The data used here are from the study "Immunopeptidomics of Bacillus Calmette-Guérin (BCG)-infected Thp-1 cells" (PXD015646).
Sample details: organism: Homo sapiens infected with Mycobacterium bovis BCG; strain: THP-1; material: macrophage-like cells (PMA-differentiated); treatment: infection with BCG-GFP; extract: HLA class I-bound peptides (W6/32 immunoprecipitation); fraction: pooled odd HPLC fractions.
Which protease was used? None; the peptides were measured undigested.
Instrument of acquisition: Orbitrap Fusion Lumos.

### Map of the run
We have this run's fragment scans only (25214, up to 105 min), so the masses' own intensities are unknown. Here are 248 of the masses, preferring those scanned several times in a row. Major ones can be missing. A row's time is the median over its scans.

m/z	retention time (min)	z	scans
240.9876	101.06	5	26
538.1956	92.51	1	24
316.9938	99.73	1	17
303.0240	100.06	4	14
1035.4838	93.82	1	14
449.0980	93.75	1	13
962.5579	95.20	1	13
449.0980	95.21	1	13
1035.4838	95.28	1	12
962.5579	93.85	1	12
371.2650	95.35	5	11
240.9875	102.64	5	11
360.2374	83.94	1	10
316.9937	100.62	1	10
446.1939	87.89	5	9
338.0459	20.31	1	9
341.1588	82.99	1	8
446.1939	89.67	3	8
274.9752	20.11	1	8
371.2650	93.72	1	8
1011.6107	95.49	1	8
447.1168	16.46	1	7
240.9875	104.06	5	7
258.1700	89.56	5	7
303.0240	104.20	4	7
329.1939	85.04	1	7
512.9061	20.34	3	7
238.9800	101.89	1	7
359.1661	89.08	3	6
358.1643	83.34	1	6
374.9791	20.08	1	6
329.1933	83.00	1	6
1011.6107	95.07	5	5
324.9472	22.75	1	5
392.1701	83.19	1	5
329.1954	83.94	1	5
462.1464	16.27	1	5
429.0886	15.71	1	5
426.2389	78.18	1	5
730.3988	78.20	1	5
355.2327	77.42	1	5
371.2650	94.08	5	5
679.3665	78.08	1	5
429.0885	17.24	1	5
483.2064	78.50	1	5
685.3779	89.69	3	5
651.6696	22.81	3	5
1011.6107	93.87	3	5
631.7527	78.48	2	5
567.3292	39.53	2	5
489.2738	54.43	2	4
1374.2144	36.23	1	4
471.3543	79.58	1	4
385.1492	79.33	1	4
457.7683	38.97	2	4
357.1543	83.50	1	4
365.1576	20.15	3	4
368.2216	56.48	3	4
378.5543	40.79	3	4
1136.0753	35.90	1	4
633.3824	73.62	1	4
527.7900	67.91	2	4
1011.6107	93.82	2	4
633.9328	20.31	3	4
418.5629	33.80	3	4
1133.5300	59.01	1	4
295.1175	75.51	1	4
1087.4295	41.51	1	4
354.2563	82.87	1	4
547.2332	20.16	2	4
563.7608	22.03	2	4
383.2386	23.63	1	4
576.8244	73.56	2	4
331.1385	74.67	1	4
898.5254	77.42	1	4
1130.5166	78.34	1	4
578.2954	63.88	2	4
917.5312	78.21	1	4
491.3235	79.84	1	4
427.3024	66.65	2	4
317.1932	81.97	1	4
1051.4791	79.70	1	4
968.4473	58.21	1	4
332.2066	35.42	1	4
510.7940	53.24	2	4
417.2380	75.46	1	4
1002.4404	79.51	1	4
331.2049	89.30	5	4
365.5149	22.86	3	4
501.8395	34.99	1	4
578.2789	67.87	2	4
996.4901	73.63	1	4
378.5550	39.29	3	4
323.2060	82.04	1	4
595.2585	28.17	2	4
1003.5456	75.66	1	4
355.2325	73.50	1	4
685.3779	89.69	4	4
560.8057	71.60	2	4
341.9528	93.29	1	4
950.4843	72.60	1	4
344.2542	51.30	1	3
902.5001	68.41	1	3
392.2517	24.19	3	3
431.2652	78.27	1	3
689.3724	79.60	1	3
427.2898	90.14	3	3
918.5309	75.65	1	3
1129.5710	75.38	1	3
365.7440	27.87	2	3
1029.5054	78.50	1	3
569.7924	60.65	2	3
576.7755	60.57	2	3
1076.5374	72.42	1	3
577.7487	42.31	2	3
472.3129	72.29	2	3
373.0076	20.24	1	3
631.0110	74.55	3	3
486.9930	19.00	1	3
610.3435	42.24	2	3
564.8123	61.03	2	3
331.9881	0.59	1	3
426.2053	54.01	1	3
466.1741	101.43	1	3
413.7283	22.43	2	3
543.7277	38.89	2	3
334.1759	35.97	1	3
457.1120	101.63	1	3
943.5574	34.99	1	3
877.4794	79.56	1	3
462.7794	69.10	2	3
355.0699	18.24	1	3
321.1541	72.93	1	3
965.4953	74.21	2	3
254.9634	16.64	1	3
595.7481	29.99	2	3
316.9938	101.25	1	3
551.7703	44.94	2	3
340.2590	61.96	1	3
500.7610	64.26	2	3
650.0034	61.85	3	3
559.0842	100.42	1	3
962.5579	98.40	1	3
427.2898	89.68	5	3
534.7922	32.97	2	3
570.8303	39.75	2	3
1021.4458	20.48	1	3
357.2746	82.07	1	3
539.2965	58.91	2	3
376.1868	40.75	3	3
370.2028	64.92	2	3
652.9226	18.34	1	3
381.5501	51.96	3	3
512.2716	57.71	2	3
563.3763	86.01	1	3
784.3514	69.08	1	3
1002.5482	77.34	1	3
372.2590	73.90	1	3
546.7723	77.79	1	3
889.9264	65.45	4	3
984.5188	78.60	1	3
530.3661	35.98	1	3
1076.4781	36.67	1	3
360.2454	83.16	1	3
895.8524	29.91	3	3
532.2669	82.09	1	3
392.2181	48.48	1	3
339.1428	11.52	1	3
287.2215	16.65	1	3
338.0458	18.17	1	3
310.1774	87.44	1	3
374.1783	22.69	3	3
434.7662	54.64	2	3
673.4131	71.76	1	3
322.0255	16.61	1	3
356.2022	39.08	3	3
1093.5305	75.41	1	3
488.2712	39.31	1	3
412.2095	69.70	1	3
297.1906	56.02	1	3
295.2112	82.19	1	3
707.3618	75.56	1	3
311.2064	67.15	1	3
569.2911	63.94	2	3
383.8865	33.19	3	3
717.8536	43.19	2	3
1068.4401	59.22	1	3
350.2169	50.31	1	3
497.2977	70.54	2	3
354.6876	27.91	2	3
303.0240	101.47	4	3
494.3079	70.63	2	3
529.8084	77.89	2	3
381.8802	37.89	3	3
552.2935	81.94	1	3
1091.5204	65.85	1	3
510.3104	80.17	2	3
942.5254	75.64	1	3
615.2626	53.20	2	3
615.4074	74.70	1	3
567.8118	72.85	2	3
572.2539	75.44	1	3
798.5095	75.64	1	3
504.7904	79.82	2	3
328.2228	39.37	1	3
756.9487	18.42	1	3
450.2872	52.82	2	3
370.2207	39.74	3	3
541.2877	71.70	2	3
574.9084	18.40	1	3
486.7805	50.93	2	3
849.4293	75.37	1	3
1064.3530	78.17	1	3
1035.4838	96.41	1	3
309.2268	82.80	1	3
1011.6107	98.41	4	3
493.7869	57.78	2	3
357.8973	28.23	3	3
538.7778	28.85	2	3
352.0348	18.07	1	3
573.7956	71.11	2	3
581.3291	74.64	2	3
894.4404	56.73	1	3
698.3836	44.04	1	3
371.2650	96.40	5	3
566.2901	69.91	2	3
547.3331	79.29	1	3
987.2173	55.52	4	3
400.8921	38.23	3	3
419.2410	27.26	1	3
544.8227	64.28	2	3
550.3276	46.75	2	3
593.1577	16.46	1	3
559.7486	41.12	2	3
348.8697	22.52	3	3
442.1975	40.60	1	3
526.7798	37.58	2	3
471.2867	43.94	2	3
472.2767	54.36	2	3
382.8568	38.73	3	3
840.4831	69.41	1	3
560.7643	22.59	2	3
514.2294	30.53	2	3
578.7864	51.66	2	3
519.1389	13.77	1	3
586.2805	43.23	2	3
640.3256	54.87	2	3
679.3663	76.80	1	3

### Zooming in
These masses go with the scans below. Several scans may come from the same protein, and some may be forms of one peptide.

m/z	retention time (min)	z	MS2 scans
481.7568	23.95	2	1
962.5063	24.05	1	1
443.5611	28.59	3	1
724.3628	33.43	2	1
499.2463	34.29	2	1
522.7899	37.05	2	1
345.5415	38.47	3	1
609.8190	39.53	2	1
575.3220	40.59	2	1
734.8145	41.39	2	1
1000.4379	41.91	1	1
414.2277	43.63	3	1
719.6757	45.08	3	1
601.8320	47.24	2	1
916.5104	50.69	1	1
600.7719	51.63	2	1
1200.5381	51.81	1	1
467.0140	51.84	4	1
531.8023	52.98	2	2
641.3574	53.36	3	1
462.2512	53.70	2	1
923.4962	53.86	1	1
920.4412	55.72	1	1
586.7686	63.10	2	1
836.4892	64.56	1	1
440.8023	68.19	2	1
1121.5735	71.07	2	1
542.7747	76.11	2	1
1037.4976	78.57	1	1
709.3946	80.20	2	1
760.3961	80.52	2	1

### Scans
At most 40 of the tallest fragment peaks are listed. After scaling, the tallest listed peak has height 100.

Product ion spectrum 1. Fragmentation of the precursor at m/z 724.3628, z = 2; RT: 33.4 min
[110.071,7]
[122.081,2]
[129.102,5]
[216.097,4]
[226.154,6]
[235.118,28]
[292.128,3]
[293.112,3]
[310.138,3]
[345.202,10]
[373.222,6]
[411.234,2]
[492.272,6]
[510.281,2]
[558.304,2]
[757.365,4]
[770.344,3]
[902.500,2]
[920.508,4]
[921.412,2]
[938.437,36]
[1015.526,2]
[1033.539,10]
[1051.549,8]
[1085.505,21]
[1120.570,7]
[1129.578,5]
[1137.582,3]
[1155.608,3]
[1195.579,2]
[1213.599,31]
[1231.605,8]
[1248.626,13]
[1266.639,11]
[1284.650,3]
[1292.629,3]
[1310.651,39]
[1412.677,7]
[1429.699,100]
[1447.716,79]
Fragment annotation: no ion series assigned
Potential peptides: no reliable match

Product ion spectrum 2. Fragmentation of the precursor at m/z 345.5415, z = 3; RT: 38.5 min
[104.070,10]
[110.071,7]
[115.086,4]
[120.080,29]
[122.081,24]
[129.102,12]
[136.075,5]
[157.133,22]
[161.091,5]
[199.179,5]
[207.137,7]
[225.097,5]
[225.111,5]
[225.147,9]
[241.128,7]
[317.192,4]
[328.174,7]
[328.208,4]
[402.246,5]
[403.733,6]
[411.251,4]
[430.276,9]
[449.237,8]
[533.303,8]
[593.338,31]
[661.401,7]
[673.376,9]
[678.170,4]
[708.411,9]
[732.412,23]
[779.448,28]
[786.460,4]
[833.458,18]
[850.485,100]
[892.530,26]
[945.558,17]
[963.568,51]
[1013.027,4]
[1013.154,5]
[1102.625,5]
Fragment annotation:
161.091: y2
317.192: y3
430.276: y4
593.338: y5
850.485: y7
963.568: y8
945.558: b8
732.412: y6-NH3
833.458: y7-NH3
157.133: a2
136.075: immonium Y
Potential peptides:
* ALTRYLRAA: 99%
Protein: C-type lectin domain family 11 member A (CLEC11A, Q9Y240, Homo sapiens)

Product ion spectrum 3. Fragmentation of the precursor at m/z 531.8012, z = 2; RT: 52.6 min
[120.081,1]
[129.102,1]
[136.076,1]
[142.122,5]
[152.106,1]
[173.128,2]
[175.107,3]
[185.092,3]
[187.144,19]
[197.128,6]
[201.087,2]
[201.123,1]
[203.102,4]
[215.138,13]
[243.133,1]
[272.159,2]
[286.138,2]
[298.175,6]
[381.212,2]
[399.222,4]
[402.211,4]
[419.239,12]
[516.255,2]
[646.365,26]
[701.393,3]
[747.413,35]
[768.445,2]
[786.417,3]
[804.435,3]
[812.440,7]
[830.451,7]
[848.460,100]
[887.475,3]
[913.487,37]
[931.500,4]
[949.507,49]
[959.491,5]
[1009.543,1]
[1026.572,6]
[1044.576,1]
Fragment annotation:
419.239: y3
646.365: y5
747.413: y6
848.460: y7
949.507: y8
215.138: b2
402.211: y3-NH3
516.255: y4-NH3
830.451: y7-H2O
931.500: y8-H2O
197.128: b2-H2O
298.175: b3-H2O
399.222: b4-H2O
187.144: a2
175.107: int(TT-CO)
185.092: int(TT-H2O)
203.102: int(TT)
120.081: immonium F
Potential peptides:
* ITTTINPRF: 99%
Protein: Integrin beta-7 (ITGB7, P26010, Homo sapiens)

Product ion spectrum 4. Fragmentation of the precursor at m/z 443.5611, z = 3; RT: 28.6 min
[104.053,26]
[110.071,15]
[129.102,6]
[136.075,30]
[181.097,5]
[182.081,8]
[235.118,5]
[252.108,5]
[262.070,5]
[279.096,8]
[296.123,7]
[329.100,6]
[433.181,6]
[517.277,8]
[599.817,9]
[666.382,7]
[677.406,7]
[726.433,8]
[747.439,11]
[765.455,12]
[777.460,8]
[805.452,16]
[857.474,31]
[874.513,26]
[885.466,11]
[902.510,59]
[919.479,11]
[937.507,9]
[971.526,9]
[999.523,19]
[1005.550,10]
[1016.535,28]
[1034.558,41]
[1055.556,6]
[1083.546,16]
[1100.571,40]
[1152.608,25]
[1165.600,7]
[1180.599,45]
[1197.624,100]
Fragment annotation:
182.081: y1
296.123: y2
433.181: y3
1100.571: y8
1197.624: y9
517.277: b8++
279.096: y2-NH3
1083.546: y8-NH3
1180.599: y9-NH3
235.118: int(PH)
252.108: int(HN)
666.382: int(PHRFK)
104.053: immonium M
110.071: immonium H
136.075: immonium Y
Potential peptides:
* MPHRFKVHNY: 98%
Protein: Protein kinase C delta type (PRKCD, Q05655, Homo sapiens)

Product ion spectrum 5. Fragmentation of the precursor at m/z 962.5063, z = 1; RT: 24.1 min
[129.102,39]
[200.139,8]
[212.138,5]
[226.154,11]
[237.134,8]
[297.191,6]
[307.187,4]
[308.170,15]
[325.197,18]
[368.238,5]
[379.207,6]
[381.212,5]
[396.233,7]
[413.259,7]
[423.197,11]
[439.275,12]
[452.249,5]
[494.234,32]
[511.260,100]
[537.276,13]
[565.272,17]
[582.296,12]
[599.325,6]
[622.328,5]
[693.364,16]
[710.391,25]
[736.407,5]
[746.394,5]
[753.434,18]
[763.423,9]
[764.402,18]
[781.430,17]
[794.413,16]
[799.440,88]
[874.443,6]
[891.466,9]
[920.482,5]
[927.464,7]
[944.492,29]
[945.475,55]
Fragment annotation:
381.212: y3
452.249: y4
794.413: y7
891.466: y8
325.197: b3
396.233: b4
511.260: b5
582.296: b6
710.391: b7
781.430: b8
874.443: y8-NH3
379.207: b4-NH3
494.234: b5-NH3
565.272: b6-NH3
693.364: b7-NH3
763.423: b8-H2O
764.402: b8-NH3
368.238: a4
753.434: a8
944.492: precursor-H2O
945.475: precursor-NH3
200.139: int(AK)
Potential peptides:
* APRADAKAY: 99%
Protein: Plectin (PLEC, Q15149, Homo sapiens)

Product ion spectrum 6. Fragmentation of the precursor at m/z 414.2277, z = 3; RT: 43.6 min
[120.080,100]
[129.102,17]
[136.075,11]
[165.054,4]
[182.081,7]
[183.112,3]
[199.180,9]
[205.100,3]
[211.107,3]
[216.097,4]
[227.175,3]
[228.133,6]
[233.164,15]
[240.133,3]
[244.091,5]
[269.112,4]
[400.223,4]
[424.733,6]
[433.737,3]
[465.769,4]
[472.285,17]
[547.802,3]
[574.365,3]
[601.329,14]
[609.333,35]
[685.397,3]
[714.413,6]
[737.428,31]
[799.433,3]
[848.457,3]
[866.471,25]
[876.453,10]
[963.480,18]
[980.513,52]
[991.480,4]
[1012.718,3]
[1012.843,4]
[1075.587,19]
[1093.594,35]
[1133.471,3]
Fragment annotation:
182.081: y1
269.112: y2
609.333: y5
737.428: y6
866.471: y7
433.737: y7++
980.513: y8
1093.594: y9
848.457: y7-H2O
424.733: y7-H2O++
963.480: y8-NH3
1075.587: y9-H2O
233.164: a2
216.097: int(NE-CO)
228.133: int(LN)
244.091: int(NE)
120.080: immonium F
136.075: immonium Y
Potential peptides:
* FLNEKARLSY: 99%
Protein: Protein kinase C delta type (PRKCD, Q05655, Homo sapiens)

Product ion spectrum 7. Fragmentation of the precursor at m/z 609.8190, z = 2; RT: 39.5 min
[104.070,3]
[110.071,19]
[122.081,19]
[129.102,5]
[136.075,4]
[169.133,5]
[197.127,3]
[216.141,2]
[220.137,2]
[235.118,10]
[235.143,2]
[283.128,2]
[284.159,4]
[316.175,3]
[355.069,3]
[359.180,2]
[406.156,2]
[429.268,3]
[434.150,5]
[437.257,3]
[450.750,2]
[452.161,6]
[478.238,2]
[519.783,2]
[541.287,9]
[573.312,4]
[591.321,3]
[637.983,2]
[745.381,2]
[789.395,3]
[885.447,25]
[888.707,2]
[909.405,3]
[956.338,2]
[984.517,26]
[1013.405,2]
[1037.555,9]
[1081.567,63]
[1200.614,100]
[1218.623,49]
Fragment annotation:
283.128: y2
885.447: y7
984.517: y8
1081.567: y9
541.287: y9++
235.118: b2
1037.555: b9
316.175: b3-H2O
1218.623: precursor
169.133: int(PV-CO)
197.127: int(PV)
110.071: immonium H
136.075: immonium Y
Potential peptides:
* HPVTMRTITY: 99%
Protein: 4'-phosphopantetheine phosphatase (PANK4, Q9NVE7, Homo sapiens)

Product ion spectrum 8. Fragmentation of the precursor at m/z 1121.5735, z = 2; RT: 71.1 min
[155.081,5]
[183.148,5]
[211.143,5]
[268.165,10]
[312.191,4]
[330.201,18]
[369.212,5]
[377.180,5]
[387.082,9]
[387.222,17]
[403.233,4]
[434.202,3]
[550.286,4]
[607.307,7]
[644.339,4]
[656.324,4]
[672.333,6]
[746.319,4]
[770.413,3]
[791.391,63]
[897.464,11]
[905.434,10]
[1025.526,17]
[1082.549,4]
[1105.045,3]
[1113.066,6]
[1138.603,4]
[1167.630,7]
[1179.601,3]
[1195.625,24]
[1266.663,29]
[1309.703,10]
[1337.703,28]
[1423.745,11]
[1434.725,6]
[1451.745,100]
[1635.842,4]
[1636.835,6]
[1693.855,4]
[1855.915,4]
Fragment annotation:
330.201: y3
387.222: y4
550.286: y5
607.307: y6
791.391: y8
905.434: y9
656.324: b6
897.464: b8
1025.526: b9
1082.549: b10
1195.625: b11
1266.663: b12
1337.703: b13
1451.745: b14
1635.842: b16
1855.915: b18
312.191: y3-H2O
369.212: y4-H2O
1434.725: b14-NH3
1167.630: a11
1309.703: a13
1423.745: a14
155.081: int(GP)
183.148: int(PL-CO)
211.143: int(PL)
268.165: int(GPL)
1636.835: b16 13C
Potential peptides:
* AGGQWRLQQGLAANPSGYGPLT: 99%
Protein: Large ribosomal subunit protein mL52 (MRPL52, Q86TS9, Homo sapiens)

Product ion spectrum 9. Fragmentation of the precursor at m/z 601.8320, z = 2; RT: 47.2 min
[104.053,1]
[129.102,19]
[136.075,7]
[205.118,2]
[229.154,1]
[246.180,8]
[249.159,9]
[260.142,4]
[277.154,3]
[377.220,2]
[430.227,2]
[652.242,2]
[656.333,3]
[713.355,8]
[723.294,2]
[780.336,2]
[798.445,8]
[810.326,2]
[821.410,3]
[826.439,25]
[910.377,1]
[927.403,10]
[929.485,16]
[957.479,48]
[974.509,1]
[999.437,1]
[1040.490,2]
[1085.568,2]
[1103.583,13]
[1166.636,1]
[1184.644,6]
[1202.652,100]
Fragment annotation:
246.180: y2
377.220: y3
656.333: b6
713.355: b7
826.439: b8
957.479: b9
1085.568: b10
229.154: y2-NH3
798.445: a8
929.485: a9
1202.652: precursor
104.053: immonium M
Potential peptides:
* RLGEAEGLMKV: 99%
Protein: Solute carrier family 38 member 10 (SLC38A10, Q9HBR0, Homo sapiens)

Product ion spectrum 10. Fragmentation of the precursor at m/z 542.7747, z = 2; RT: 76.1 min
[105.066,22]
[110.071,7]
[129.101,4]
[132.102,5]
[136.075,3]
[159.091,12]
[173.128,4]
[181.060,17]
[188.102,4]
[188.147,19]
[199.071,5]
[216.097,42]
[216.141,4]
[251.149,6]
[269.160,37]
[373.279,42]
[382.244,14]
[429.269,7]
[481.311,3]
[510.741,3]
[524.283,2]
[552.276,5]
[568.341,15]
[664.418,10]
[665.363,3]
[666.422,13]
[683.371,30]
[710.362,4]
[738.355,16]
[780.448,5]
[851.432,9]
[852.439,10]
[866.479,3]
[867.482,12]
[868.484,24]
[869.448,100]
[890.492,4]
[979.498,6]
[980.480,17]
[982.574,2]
Fragment annotation:
132.102: y1
269.160: y2
382.244: y3
481.311: y4
568.341: y5
683.371: y6
869.448: y7
216.097: b2
251.149: y2-H2O
665.363: y6-H2O
851.432: y7-H2O
979.498: y8-H2O
980.480: y8-NH3
199.071: b2-NH3
188.102: a2
110.071: immonium H
159.091: immonium W
Potential peptides:
* SQWDSVLHI: 99%
Protein: General transcription factor II-I repeat domain-containing protein 2A (GTF2IRD2, Q86UP8, Homo sapiens) (or a close relative)

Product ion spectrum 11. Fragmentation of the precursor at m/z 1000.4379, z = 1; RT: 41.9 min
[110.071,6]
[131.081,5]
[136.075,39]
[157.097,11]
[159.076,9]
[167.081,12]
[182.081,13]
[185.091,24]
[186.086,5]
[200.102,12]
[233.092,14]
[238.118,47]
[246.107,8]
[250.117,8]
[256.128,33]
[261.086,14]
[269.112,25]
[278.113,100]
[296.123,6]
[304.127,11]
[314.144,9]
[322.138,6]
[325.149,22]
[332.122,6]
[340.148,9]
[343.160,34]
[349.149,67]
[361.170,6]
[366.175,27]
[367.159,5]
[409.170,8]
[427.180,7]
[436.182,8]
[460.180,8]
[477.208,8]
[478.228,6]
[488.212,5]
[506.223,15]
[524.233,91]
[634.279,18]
Fragment annotation:
182.081: y1
269.112: y2
340.148: y3
427.180: y4
524.233: y5
278.113: b2
349.149: b3
477.208: b4
322.138: y3-H2O
409.170: y4-H2O
506.223: y5-H2O
634.279: y6-H2O
460.180: b4-NH3
250.117: a2
131.081: int(SA-CO)
157.097: int(PS-CO)
159.076: int(SA)
167.081: int(PS-H2O)
185.091: int(PS)
186.086: int(NA)
200.102: int(AQ)
238.118: int(PSA-H2O)
246.107: int(SAS)
256.128: int(PSA)
314.144: int(NAQ)
343.160: int(PSAS)
136.075: immonium Y
Potential peptides:
* YNAQPSASY: 99%
Protein: RNA-binding protein 14 (RBM14, Q96PK6, Homo sapiens)

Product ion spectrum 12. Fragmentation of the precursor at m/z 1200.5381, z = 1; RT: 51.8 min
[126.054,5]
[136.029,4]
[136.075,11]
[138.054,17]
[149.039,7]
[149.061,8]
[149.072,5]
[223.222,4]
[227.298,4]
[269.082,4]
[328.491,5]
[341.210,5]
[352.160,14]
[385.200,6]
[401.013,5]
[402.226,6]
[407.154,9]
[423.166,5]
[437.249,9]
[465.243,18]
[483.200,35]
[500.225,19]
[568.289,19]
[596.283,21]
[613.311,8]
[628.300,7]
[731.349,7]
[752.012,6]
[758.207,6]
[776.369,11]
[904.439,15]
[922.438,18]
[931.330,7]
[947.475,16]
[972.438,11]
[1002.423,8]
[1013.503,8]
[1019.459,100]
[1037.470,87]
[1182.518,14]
Fragment annotation:
972.438: y7
385.200: b3
500.225: b4
613.311: b5
776.369: b6
904.439: b7
1019.459: b8
407.154: y3-H2O
483.200: b4-NH3
596.283: b5-NH3
1002.423: b8-NH3
1182.518: precursor-H2O
136.075: immonium Y
Potential peptides:
* MPRDIYQDY: 99%
Protein: NF-kappa-B-repressing factor (NKRF, O15226, Homo sapiens)

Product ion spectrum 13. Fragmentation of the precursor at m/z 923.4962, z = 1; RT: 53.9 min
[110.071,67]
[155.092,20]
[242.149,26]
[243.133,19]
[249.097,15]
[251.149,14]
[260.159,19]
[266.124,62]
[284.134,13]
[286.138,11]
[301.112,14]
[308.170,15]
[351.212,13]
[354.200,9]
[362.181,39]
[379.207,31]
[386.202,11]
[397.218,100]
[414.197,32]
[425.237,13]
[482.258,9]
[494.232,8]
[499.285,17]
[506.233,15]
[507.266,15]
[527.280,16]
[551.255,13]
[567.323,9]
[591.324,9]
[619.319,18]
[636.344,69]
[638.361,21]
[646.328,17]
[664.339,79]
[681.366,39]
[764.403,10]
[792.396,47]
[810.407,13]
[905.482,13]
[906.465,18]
Fragment annotation:
260.159: y2
397.218: y3
567.323: y5
638.361: y6
286.138: b3
414.197: b5
527.280: b6
664.339: b7
792.396: b8
242.149: y2-H2O
379.207: y3-H2O
646.328: b7-H2O
386.202: a5
499.285: a6
636.344: a7
764.403: a8
905.482: precursor-H2O
906.465: precursor-NH3
251.149: int(LH)
266.124: int(HQ)
308.170: int(GLH)
110.071: immonium H
Potential peptides:
* GLDAGLHQL: 98%
Protein: C-type lectin domain family 11 member A (CLEC11A, Q9Y240, Homo sapiens)

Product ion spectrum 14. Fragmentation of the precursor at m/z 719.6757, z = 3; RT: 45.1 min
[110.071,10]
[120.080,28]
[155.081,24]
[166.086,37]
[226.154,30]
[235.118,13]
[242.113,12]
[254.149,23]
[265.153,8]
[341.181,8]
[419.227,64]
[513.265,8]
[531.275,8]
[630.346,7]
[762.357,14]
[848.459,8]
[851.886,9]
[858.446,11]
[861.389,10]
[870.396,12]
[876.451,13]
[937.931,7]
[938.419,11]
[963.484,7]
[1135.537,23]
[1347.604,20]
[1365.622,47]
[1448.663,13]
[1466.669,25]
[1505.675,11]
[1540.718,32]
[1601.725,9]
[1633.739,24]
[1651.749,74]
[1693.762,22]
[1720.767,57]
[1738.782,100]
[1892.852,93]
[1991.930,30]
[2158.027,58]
Fragment annotation:
166.086: y1
265.153: y2
419.227: y4
235.118: b2
876.451: b8
963.484: b9
1135.537: b11
1365.622: b13
1466.669: b14
1651.749: b16
1738.782: b17
1892.852: b19
1991.930: b20
858.446: b8-H2O
1347.604: b13-H2O
1448.663: b14-H2O
1505.675: b15-H2O
1633.739: b16-H2O
1720.767: b17-H2O
861.389: b17-NH3++
937.931: b19-H2O++
938.419: b19-NH3++
848.459: a8
155.081: int(PG)
226.154: int(PK)
242.113: int(SPG)
254.149: int(PGV)
341.181: int(KPD)
110.071: immonium H
120.080: immonium F
Potential peptides:
* HPKPDTTVSGDTETGQSPGVF: 99%
Protein: EMILIN-2 (EMILIN2, Q9BXX0, Homo sapiens)

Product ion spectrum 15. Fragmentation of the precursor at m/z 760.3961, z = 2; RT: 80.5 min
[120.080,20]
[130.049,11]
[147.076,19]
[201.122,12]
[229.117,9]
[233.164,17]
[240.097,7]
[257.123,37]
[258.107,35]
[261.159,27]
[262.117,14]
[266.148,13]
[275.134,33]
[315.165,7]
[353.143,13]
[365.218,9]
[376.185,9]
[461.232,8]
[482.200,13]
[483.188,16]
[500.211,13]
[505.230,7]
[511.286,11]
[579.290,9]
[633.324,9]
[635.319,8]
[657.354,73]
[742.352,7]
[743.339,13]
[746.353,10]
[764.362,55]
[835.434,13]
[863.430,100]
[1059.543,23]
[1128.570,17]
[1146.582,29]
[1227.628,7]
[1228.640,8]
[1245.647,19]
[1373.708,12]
Fragment annotation:
147.076: y1
275.134: y2
461.232: y4
657.354: y6
229.117: b2
376.185: b3
505.230: b4
633.324: b5
764.362: b6
863.430: b7
1059.543: b9
1146.582: b10
1245.647: b11
1373.708: b12
130.049: y1-NH3
257.123: y2-H2O
258.107: y2-NH3
746.353: b6-H2O
1128.570: b10-H2O
201.122: a2
835.434: a7
233.164: int(LF-CO)
261.159: int(LF)
315.165: int(SVQ)
511.286: int(PVSVQ)
120.080: immonium F
Potential peptides:
* DLFEKMVPVSVQQ: 99%
Protein: Programmed cell death 6-interacting protein (PDCD6IP, Q8WUM4, Homo sapiens)

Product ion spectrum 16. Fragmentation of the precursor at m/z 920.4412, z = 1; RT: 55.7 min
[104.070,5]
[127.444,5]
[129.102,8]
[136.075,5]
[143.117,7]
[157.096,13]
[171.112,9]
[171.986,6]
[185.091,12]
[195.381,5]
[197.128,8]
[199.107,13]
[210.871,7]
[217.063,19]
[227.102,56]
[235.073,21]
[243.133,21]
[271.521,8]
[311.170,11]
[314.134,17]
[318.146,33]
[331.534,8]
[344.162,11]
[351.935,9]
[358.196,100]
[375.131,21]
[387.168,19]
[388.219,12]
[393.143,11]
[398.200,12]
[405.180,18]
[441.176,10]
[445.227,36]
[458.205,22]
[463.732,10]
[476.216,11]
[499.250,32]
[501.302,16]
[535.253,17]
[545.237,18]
Fragment annotation:
358.196: y3
445.227: y4
171.112: b2
318.146: b3
405.180: b4
476.216: b5
243.133: y2-H2O
387.168: b4-H2O
458.205: b5-H2O
499.250: b6-CH4SO
545.237: b6-H2O
143.117: a2
314.134: int(SPE)
393.143: int(M(ox)SAS)
Potential peptides:
* GLM(ox)SASPEL: 99%
Protein: 4'-phosphopantetheine phosphatase (PANK4, Q9NVE7, Homo sapiens)

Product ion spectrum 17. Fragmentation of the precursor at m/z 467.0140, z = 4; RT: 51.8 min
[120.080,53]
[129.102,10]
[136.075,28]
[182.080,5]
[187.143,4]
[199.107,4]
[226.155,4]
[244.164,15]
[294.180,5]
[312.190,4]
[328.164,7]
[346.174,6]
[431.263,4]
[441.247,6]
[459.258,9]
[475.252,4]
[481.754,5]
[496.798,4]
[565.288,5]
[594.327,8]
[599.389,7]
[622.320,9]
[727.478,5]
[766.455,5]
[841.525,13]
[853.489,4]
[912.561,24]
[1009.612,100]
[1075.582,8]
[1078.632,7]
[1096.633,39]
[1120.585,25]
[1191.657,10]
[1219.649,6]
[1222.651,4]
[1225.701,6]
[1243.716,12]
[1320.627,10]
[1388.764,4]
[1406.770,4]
Fragment annotation:
244.164: y2
599.389: y5
727.478: y6
841.525: y7
912.561: y8
1009.612: y9
1096.633: y10
1243.716: y11
1406.770: y12
346.174: b3
459.258: b4
622.320: b5
129.102: y1-H2O
226.155: y2-H2O
496.798: y9-NH3++
1078.632: y10-H2O
1225.701: y11-H2O
1388.764: y12-H2O
328.164: b3-H2O
441.247: b4-H2O
431.263: a4
594.327: a5
199.107: int(PT)
294.180: int(PTI-H2O)
312.190: int(PTI)
475.252: int(PTIY)
120.080: immonium F
136.075: immonium Y
Potential peptides:
* FPTIYFSPANKKLNPK: 99%
Protein: Protein disulfide-isomerase A3 (PDIA3, P30101, Homo sapiens)

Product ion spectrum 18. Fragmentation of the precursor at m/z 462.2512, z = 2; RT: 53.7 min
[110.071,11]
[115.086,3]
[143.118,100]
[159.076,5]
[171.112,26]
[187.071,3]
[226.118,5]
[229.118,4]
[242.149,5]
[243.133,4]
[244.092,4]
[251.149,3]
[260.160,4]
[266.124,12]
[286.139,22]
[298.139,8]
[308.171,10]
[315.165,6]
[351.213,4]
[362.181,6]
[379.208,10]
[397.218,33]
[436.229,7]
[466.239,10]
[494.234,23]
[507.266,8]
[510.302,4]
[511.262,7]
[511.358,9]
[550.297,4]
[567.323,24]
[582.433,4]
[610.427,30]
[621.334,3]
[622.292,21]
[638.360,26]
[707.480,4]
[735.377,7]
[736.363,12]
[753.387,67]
The same neutral mass as scan 13, in a different charge state and at about the same time. Recurring here: that scan's b3, y2, y3, y5 and y6.
Fragment annotation:
260.160: y2
397.218: y3
510.302: y4
567.323: y5
638.360: y6
753.387: y7
171.112: b2
286.139: b3
242.149: y2-H2O
243.133: y2-NH3
379.208: y3-H2O
550.297: y5-NH3
621.334: y6-NH3
735.377: y7-H2O
736.363: y7-NH3
143.118: a2
159.076: int(DA-CO)
187.071: int(DA)
229.118: int(LD)
244.092: int(DAG)
251.149: int(LH)
266.124: int(HQ)
308.171: int(GLH)
436.229: int(GLHQ)
110.071: immonium H
Potential peptides:
* GLDAGLHQL: 99%
Protein: C-type lectin domain family 11 member A (CLEC11A, Q9Y240, Homo sapiens)
Likely also present: GLLKVVPQA [z=2] - y3 315.165, b5 511.358, b6 610.427, b7 707.480

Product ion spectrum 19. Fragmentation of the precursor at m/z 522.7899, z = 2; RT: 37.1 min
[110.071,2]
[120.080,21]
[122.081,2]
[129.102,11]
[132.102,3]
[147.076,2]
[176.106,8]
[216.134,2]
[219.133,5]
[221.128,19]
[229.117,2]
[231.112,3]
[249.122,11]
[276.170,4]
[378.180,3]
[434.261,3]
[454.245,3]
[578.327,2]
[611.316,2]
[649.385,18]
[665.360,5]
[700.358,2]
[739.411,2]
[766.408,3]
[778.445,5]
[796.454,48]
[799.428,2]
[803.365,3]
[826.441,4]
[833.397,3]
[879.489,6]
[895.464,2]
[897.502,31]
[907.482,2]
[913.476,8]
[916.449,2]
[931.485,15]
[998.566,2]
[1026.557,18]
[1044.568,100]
Fragment annotation:
132.102: y1
219.133: y2
434.261: y4
649.385: y6
796.454: y7
897.502: y8
249.122: b2
611.316: b5
739.411: b6
826.441: b7
913.476: b8
778.445: y7-H2O
879.489: y8-H2O
231.112: b2-H2O
378.180: b3-H2O
895.464: b8-H2O
221.128: a2
1044.568: precursor
216.134: int(KS)
276.170: int(FK)
120.080: immonium F
Potential peptides:
* FTFKSKSSL: 99%
Protein: Ubiquitin carboxyl-terminal hydrolase 37 (USP37, Q86T82, Homo sapiens)

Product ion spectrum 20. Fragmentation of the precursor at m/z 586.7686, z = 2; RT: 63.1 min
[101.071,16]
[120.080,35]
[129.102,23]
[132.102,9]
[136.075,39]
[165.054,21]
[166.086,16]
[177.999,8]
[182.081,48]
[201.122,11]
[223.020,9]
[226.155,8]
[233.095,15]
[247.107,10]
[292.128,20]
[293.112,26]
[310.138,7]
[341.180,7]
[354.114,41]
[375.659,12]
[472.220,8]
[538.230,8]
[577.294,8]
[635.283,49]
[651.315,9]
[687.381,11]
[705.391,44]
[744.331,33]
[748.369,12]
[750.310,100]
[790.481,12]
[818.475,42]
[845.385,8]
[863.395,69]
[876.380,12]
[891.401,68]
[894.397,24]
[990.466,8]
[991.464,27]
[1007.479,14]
Fragment annotation:
182.081: y1
310.138: y2
341.180: b3
472.220: b4
635.283: b5
750.310: b6
375.659: b6++
863.395: b7
292.128: y2-H2O
293.112: y2-NH3
845.385: b7-H2O
226.155: int(PK)
538.230: int(KMYD)
748.369: int(PKMYDL)
101.071: immonium Q
136.075: immonium Y
Potential peptides:
* DPKMYDLQY: 99%
Protein: E3 SUMO-protein ligase CBX4 (CBX4, O00257, Homo sapiens)

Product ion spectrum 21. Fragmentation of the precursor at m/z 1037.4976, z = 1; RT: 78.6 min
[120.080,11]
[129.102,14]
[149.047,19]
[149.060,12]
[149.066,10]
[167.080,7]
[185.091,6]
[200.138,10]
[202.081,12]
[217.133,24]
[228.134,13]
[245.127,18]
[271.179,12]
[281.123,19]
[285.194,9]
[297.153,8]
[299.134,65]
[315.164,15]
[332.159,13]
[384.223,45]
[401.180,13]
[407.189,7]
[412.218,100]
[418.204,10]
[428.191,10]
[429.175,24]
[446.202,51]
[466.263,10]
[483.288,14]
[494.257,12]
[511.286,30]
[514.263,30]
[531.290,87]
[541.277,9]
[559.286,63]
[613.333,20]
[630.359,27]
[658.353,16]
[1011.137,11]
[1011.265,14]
Fragment annotation:
245.127: b2
332.159: b3
446.202: b4
559.286: b5
658.353: b6
428.191: b4-H2O
429.175: b4-NH3
541.277: b5-H2O
217.133: a2
418.204: a4
531.290: a5
630.359: a6
281.123: int(PSN-H2O)
297.153: int(SNL-H2O)
299.134: int(PSN)
315.164: int(SNL)
412.218: int(PSNL)
511.286: int(PSNLV)
120.080: immonium F
Potential peptides:
* FPSNLVTEM: 95%
Protein: Solute carrier family 38 member 10 (SLC38A10, Q9HBR0, Homo sapiens)

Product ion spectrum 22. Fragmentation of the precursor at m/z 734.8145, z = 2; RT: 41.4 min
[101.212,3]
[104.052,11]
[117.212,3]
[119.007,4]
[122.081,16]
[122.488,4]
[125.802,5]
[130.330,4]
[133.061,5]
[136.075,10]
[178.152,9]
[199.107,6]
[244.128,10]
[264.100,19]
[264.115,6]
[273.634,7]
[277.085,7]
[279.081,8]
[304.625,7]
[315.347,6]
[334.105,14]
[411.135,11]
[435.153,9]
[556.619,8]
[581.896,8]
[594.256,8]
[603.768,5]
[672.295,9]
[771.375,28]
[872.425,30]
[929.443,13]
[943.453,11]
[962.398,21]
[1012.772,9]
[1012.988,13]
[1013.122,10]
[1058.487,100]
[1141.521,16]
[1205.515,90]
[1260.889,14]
Fragment annotation:
133.061: y2
264.100: y3
411.135: y4
244.128: b3
771.375: b7
872.425: b8
929.443: b9
1058.487: b10
1205.515: b11
1141.521: b11-CH4SO
594.256: b11-H2O++
277.085: int(EM(ox))
279.081: int(M(ox)M)
334.105: int(GEM(ox))
435.153: int(TGEM(ox))
104.052: immonium M
136.075: immonium Y
Potential peptides:
* SGVYQHVTGEM(ox)MGG: 98%
Protein: Cathepsin B (CTSB, P07858, Homo sapiens)

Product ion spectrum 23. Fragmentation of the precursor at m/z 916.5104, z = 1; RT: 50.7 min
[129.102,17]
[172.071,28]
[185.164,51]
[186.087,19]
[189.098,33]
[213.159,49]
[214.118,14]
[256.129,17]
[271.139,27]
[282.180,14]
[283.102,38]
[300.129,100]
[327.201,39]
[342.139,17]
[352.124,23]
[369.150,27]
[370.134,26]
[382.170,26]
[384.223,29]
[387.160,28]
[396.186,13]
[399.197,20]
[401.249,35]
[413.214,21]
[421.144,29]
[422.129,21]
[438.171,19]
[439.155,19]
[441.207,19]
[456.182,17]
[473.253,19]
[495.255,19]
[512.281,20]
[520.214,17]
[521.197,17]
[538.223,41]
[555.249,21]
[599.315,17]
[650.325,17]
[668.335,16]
Fragment annotation:
213.159: b2
327.201: b3
384.223: b4
512.281: b5
599.315: b6
495.255: b5-NH3
668.335: b7-H2O
185.164: a2
271.139: int(VNG)
300.129: int(NGQ)
387.160: int(NGQS)
399.197: int(VNGQ)
Potential peptides:
* IVNGQSSVL: 98%
Protein: Forkhead box protein P2 (FOXP2, O15409, Homo sapiens)

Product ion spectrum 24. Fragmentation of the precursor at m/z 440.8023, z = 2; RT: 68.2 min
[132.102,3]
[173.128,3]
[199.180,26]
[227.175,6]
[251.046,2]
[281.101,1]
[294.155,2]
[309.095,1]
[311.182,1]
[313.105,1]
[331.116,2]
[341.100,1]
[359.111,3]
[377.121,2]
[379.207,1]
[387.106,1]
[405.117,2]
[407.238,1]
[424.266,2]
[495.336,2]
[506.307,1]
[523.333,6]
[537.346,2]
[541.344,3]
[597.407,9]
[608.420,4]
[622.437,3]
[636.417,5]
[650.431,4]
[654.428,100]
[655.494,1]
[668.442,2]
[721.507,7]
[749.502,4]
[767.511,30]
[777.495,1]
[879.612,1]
Fragment annotation:
132.102: y1
597.407: y5
654.428: y6
767.511: y7
227.175: b2
537.346: b5
650.431: b6
749.502: b7
199.180: a2
622.437: a6
721.507: a7
311.182: int(GPR)
424.266: int(LGPR)
Potential peptides:
* LLGPRLVL: 98%
Protein: Transmembrane emp24 domain-containing protein 10 (TMED10, P49755, Homo sapiens)

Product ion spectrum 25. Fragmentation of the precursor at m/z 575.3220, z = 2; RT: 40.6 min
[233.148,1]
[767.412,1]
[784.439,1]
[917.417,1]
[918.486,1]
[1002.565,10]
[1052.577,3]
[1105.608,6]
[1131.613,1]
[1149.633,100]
Fragment annotation:
784.439: b6
918.486: y7-NH3
767.412: b6-NH3
1149.633: precursor
Potential peptides:
* TLRQERLSF: 60%
* something else: 40%
Protein: Plectin (PLEC, Q15149, Homo sapiens), if the peptide is right

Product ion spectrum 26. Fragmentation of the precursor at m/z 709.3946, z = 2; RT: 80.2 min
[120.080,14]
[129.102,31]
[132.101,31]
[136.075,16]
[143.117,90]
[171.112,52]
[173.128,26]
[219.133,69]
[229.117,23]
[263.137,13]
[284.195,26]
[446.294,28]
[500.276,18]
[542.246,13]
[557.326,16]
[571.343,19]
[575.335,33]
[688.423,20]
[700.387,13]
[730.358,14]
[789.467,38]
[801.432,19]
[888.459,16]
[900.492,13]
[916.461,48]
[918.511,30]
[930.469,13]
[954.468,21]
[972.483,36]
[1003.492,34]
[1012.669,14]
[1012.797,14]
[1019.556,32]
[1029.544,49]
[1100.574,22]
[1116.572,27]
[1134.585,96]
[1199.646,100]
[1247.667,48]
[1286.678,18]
Fragment annotation:
132.101: y1
219.133: y2
446.294: y4
575.335: y5
688.423: y6
789.467: y7
918.511: y8
1019.556: y9
1134.585: y10
1247.667: y11
171.112: b2
284.195: b3
730.358: b7
972.483: b9
1100.574: b10
1199.646: b11
1286.678: b12
557.326: y5-H2O
900.492: y8-H2O
1116.572: y10-H2O
954.468: b9-H2O
143.117: a2
700.387: precursor-H2O++
229.117: int(LD)
Potential peptides:
* GILDTETLEKVSI: 99%
Protein: Plectin (PLEC, Q15149, Homo sapiens)

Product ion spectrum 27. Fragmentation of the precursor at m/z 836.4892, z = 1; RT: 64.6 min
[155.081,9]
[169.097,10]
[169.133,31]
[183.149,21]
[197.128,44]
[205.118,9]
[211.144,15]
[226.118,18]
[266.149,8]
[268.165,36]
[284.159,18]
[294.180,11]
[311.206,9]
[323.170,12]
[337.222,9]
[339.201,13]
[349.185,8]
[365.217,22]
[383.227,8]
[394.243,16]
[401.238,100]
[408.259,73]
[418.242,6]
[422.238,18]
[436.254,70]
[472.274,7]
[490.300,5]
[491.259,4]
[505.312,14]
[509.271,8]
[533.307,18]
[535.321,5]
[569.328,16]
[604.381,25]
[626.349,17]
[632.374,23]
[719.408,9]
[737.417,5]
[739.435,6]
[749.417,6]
Fragment annotation:
205.118: y2
401.238: y4
472.274: y5
569.328: y6
626.349: y7
739.435: y8
211.144: b2
268.165: b3
365.217: b4
436.254: b5
533.307: b6
632.374: b7
719.408: b8
383.227: y4-H2O
418.242: b5-H2O
183.149: a2
337.222: a4
408.259: a5
505.312: a6
604.381: a7
155.081: int(GP)
169.097: int(PA)
169.133: int(PV-CO)
197.128: int(PV)
226.118: int(GPA)
266.149: int(PAP)
284.159: int(PVS)
323.170: int(GPAP)
339.201: int(LGPA)
Potential peptides:
* PLGPAPVSV: 99%
Protein: SCAN domain-containing protein 1 (SCAND1, P57086, Homo sapiens)

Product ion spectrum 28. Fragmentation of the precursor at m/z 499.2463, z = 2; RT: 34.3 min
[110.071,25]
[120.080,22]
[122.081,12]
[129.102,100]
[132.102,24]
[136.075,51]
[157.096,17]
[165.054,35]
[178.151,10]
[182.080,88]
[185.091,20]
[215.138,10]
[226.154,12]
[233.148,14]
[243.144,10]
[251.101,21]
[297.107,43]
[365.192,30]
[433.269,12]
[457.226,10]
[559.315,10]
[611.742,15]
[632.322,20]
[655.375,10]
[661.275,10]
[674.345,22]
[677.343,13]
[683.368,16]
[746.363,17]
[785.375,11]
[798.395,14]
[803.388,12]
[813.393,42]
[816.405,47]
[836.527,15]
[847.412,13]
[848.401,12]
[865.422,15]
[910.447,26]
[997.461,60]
Fragment annotation:
182.080: y1
297.107: y2
813.393: y7
910.447: y8
185.091: b2
816.405: b8
683.368: b7-H2O
798.395: b8-H2O
157.096: a2
136.075: immonium Y
Potential peptides:
* SPTKSSLDY: 99%
Protein: RNA-binding protein 14 (RBM14, Q96PK6, Homo sapiens)

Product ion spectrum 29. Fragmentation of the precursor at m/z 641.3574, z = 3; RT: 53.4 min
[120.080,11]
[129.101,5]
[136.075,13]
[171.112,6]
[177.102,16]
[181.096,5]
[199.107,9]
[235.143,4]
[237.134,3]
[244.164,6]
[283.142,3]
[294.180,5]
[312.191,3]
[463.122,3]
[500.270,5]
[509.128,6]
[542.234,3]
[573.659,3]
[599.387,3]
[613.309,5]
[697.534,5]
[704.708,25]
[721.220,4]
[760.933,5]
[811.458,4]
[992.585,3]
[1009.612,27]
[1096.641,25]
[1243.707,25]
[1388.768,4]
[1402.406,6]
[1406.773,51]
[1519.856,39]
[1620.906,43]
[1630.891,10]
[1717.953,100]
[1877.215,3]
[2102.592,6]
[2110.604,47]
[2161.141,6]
Compared with scan 17, this peptide measures about 57.02 Da heavier. The peaks in common include scan 17's y2, y5, y9, y10, y11 and y12.
Fragment annotation:
244.164: y2
599.387: y5
1009.612: y9
1096.641: y10
1243.707: y11
1406.773: y12
1519.856: y13
1620.906: y14
1717.953: y15
129.101: y1-H2O
992.585: y9-NH3
1388.768: y12-H2O
177.102: a2
171.112: int(PT-CO)
181.096: int(PT-H2O)
199.107: int(PT)
294.180: int(PTI-H2O)
312.191: int(PTI)
120.080: immonium F
136.075: immonium Y
Potential peptides:
* GFPTIYFSPANKKLNPK: 99%
Protein: Protein disulfide-isomerase A3 (PDIA3, P30101, Homo sapiens)

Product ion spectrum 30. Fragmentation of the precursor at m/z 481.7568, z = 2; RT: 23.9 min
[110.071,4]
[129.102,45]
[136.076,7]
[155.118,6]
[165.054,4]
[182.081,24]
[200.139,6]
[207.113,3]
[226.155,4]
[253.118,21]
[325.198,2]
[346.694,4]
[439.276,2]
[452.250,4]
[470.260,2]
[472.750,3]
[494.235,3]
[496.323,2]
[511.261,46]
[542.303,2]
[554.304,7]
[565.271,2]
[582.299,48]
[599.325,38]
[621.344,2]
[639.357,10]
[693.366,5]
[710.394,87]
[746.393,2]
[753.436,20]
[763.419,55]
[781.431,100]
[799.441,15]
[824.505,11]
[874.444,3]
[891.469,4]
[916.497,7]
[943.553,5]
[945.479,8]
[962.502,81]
Same neutral mass as scan 5, at another charge and at about the same time. The peaks in common include that scan's b3, b5, b6, b7, b8, y4 and y8.
Fragment annotation:
182.081: y1
253.118: y2
452.250: y4
891.469: y8
325.198: b3
511.261: b5
582.299: b6
710.394: b7
781.431: b8
874.444: y8-NH3
494.235: b5-NH3
565.271: b6-NH3
693.366: b7-NH3
346.694: b7-H2O++
763.419: b8-H2O
554.304: a6
753.436: a8
472.750: precursor-H2O++
962.502: precursor
200.139: int(AK)
639.357: int(PRADAK)
136.076: immonium Y
Potential peptides:
* APRADAKAY: 99%
Protein: Plectin (PLEC, Q15149, Homo sapiens)

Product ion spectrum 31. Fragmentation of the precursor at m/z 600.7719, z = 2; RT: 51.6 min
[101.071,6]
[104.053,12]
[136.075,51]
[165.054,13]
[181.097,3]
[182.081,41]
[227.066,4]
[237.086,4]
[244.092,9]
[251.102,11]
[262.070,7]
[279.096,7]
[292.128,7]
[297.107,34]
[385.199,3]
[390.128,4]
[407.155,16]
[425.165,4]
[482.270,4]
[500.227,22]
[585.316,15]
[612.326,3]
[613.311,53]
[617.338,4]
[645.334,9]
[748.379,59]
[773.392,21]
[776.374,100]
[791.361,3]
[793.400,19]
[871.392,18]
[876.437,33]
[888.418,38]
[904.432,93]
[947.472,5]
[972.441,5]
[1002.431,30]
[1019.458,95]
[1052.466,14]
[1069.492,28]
The same neutral mass as scan 12, at another charge and at about the same time. The peaks in common include that scan's b3, b4, b5, b6, b7, b8 and y7.
Fragment annotation:
182.081: y1
297.107: y2
425.165: y3
972.441: y7
1069.492: y8
385.199: b3
500.227: b4
613.311: b5
776.374: b6
904.432: b7
1019.458: b8
279.096: y2-H2O
407.155: y3-H2O
1052.466: y8-NH3
1002.431: b8-NH3
585.316: a5
748.379: a6
876.437: a7
244.092: int(QD)
292.128: int(YQ)
482.270: int(PRDI)
645.334: int(PRDIY)
773.392: int(PRDIYQ)
101.071: immonium Q
104.053: immonium M
136.075: immonium Y
Potential peptides:
* MPRDIYQDY: 99%
Protein: NF-kappa-B-repressing factor (NKRF, O15226, Homo sapiens)

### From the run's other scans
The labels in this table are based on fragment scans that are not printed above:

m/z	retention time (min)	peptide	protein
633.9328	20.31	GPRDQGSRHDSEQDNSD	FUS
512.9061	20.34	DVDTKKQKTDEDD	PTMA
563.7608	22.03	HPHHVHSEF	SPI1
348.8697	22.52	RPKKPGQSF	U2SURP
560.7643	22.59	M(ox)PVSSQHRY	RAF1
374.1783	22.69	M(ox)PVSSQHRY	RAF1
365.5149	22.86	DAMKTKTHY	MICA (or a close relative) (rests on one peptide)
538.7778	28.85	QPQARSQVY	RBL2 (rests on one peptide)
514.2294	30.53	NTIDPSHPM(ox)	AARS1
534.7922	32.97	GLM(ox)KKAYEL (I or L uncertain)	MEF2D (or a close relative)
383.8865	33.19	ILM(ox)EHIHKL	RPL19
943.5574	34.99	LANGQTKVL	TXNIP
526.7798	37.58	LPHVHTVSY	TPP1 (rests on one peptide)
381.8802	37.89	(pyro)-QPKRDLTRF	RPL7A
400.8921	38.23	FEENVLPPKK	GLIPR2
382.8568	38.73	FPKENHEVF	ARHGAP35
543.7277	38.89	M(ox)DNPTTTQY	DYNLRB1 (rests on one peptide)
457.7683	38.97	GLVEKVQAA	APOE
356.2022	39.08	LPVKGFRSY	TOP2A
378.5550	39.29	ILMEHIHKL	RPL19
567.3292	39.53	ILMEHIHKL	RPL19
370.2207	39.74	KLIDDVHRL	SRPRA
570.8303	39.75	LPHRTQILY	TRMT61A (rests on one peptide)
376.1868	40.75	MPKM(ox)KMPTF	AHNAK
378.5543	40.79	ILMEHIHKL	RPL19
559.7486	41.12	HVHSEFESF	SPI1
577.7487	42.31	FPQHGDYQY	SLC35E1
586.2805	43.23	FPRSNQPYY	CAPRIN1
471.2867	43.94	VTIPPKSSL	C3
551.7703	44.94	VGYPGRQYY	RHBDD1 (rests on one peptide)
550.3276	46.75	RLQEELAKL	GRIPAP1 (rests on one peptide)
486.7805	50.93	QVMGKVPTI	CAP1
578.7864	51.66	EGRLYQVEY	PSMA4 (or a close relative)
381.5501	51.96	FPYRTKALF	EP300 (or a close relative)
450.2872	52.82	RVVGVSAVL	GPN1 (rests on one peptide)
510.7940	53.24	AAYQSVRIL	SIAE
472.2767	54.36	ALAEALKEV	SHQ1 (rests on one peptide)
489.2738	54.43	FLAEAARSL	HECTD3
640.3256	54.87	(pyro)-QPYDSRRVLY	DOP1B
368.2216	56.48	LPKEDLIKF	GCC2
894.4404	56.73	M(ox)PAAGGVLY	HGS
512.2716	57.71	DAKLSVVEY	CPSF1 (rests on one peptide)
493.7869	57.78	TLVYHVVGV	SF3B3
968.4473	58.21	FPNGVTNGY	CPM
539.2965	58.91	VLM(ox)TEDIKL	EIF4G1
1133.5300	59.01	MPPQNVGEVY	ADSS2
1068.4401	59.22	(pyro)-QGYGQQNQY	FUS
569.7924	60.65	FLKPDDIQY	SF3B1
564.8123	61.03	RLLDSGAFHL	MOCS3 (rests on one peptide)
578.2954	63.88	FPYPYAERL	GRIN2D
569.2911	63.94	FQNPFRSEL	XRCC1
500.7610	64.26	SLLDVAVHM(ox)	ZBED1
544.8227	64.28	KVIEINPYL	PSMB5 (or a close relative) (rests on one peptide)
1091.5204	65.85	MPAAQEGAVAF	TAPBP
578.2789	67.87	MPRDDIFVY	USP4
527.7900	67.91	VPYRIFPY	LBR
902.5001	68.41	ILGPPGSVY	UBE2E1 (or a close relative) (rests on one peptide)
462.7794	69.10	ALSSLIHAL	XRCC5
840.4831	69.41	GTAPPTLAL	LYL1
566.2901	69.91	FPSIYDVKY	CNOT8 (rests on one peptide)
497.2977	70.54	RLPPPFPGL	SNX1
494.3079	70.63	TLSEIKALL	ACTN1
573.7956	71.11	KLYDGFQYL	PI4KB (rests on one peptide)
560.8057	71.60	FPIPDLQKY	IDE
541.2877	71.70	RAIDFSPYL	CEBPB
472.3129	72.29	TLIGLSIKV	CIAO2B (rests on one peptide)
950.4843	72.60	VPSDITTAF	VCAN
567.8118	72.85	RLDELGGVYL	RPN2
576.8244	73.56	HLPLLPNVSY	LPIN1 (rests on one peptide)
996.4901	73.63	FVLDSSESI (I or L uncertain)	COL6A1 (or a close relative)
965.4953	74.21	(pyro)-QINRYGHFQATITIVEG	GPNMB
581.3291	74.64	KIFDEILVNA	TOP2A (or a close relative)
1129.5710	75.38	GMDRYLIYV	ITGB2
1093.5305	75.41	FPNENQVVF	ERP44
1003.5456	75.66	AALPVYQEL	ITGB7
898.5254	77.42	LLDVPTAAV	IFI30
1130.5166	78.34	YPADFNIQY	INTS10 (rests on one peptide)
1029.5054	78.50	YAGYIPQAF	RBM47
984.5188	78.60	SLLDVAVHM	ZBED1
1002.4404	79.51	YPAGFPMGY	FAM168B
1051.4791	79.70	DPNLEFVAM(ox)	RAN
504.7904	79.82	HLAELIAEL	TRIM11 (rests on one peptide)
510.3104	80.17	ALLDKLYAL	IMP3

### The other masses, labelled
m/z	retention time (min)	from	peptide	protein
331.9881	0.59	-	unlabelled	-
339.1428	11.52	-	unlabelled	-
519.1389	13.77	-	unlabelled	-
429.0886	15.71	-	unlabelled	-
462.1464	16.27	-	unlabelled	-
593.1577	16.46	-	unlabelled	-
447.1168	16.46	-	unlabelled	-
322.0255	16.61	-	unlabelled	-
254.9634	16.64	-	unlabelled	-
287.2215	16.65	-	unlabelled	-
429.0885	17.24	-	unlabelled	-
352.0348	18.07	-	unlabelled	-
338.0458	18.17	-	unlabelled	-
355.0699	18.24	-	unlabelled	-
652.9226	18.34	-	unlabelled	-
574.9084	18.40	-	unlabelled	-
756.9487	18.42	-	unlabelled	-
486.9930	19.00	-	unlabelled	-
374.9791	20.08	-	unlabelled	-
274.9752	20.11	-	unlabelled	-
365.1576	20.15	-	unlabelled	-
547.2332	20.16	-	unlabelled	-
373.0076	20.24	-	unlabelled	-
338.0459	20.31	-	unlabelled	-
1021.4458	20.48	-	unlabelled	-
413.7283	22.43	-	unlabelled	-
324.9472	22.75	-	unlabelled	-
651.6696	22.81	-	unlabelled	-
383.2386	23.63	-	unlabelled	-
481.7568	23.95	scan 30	APRADAKAY	PLEC
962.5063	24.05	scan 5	APRADAKAY	PLEC
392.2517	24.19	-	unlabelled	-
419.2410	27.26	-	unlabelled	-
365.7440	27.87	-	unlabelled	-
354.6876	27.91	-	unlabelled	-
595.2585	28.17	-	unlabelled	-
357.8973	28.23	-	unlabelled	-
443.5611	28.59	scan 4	MPHRFKVHNY	PRKCD
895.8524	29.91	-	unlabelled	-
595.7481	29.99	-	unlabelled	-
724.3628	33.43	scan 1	unlabelled	-
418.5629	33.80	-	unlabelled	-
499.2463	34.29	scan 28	SPTKSSLDY	RBM14
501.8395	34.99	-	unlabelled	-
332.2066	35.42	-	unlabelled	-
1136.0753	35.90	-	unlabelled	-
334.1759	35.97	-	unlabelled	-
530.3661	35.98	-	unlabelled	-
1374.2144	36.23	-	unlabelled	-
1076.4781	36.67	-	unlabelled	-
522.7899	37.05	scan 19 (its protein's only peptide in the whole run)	FTFKSKSSL	USP37 (rests on one peptide)
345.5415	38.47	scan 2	ALTRYLRAA	CLEC11A
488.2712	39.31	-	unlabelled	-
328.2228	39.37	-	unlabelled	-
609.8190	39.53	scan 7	HPVTMRTITY	PANK4
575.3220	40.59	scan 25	TLRQERLSF (uncertain)	PLEC, if the peptide is right
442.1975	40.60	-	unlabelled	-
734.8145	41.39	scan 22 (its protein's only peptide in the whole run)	SGVYQHVTGEM(ox)MGG	CTSB (rests on one peptide)
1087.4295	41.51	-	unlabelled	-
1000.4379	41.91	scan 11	YNAQPSASY	RBM14
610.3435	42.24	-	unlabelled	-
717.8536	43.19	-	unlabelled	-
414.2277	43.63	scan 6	FLNEKARLSY	PRKCD
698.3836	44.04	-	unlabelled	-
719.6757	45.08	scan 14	HPKPDTTVSGDTETGQSPGVF	EMILIN2
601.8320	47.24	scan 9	RLGEAEGLMKV	SLC38A10
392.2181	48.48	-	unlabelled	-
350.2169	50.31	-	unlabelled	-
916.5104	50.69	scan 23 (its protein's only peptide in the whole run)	IVNGQSSVL	FOXP2 (rests on one peptide)
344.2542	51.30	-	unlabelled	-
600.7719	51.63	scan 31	MPRDIYQDY	NKRF
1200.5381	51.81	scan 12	MPRDIYQDY	NKRF
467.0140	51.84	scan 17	FPTIYFSPANKKLNPK	PDIA3
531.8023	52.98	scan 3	ITTTINPRF	ITGB7
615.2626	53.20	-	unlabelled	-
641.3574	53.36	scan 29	GFPTIYFSPANKKLNPK	PDIA3
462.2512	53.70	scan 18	GLDAGLHQL	CLEC11A
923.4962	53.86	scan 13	GLDAGLHQL	CLEC11A
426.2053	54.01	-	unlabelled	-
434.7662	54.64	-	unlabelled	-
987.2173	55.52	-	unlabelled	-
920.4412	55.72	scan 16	GLM(ox)SASPEL	PANK4
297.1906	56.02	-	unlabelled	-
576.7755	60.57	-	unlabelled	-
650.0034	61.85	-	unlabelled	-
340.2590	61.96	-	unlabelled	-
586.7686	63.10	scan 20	DPKMYDLQY	CBX4
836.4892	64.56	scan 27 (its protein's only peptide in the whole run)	PLGPAPVSV	SCAND1 (rests on one peptide)
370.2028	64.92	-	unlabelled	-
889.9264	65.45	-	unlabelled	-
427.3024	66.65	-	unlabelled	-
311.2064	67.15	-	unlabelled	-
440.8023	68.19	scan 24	LLGPRLVL	TMED10
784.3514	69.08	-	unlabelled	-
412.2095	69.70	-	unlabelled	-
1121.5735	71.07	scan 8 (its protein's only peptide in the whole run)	AGGQWRLQQGLAANPSGYGPLT	MRPL52 (rests on one peptide)
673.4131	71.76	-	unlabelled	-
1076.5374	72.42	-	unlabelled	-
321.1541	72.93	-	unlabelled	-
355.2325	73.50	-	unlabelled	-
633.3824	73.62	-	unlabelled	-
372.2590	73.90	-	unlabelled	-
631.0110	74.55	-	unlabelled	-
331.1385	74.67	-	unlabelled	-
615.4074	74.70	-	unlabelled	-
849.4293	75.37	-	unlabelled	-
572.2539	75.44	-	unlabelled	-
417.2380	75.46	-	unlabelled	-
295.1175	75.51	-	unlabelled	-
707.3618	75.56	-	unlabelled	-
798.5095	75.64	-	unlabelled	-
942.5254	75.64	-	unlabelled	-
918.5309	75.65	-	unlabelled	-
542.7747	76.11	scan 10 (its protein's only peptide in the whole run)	SQWDSVLHI	GTF2IRD2 (or a close relative) (rests on one peptide)
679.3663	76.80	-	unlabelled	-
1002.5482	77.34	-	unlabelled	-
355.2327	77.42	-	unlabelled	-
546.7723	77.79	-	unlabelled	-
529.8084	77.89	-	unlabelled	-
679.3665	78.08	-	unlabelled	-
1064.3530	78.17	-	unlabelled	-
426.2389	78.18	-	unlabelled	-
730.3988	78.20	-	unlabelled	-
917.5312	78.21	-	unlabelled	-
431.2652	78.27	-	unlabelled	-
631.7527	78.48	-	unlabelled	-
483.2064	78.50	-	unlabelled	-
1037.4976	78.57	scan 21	FPSNLVTEM	SLC38A10
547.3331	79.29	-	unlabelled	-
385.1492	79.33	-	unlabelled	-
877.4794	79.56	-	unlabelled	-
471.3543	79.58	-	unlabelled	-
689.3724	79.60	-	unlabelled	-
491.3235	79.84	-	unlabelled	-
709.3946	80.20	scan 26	GILDTETLEKVSI	PLEC
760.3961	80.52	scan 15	DLFEKMVPVSVQQ	PDCD6IP
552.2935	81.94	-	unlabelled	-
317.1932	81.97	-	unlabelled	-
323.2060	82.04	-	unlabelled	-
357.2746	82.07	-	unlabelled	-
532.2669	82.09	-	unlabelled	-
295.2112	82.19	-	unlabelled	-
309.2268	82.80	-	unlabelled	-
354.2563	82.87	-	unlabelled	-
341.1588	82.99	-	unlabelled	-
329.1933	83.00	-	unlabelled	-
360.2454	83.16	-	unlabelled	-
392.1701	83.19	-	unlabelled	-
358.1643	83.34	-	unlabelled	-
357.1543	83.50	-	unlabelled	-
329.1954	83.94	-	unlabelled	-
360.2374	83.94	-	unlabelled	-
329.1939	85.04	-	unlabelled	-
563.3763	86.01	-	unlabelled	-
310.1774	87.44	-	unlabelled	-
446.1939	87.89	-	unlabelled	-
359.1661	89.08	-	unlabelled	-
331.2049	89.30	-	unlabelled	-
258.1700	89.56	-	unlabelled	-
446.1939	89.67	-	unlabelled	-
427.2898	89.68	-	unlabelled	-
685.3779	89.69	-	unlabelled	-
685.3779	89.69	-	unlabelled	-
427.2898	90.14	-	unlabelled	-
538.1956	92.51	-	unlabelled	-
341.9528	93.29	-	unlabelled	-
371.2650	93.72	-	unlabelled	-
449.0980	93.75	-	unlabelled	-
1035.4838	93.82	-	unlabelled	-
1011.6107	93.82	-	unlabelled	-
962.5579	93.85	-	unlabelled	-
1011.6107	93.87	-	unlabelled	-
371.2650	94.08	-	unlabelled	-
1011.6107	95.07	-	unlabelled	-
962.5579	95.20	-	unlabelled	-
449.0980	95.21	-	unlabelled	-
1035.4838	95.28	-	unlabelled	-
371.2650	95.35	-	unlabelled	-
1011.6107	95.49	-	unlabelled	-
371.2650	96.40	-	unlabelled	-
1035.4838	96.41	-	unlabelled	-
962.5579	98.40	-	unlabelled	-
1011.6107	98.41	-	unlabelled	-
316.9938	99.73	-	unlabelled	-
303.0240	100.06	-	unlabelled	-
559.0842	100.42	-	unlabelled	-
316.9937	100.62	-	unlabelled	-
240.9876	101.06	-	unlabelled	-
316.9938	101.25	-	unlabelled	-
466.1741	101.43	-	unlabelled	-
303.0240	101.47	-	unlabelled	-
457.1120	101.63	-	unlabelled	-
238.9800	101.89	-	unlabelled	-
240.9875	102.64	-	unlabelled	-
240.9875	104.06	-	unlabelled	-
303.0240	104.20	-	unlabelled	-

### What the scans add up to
- Scans 2, 13 and 18: 2 peptides of C-type lectin domain family 11 member A (CLEC11A, Q9Y240, Homo sapiens). These scans cover residues 117-125 and 222-230 of its 323 residues.
- Scans 4 and 6: 2 peptides of Protein kinase C delta type (PRKCD, Q05655, Homo sapiens). These scans cover residues 229-238 and 637-646 of its 676 residues.
- Scans 5, 26 and 30: 2 peptides of Plectin (PLEC, Q15149, Homo sapiens). These scans cover residues 3310-3318 and 4419-4431 of its 4684 residues. Scan 25 may belong here too.
- Scans 7 and 16: 2 peptides of 4'-phosphopantetheine phosphatase (PANK4, Q9NVE7, Homo sapiens). These scans cover residues 329-338 and 388-396 of its 773 residues.
- Scans 9 and 21: 2 peptides of Solute carrier family 38 member 10 (SLC38A10, Q9HBR0, Homo sapiens). These scans cover residues 264-272 and 413-423 of its 1119 residues.
- Scans 11 and 28: 2 peptides of RNA-binding protein 14 (RBM14, Q96PK6, Homo sapiens). These scans cover residues 402-410 and 627-635 of its 669 residues.
- Scans 17 and 29: 2 peptides of Protein disulfide-isomerase A3 (PDIA3, P30101, Homo sapiens). These scans cover residues 449-465 of its 505 residues.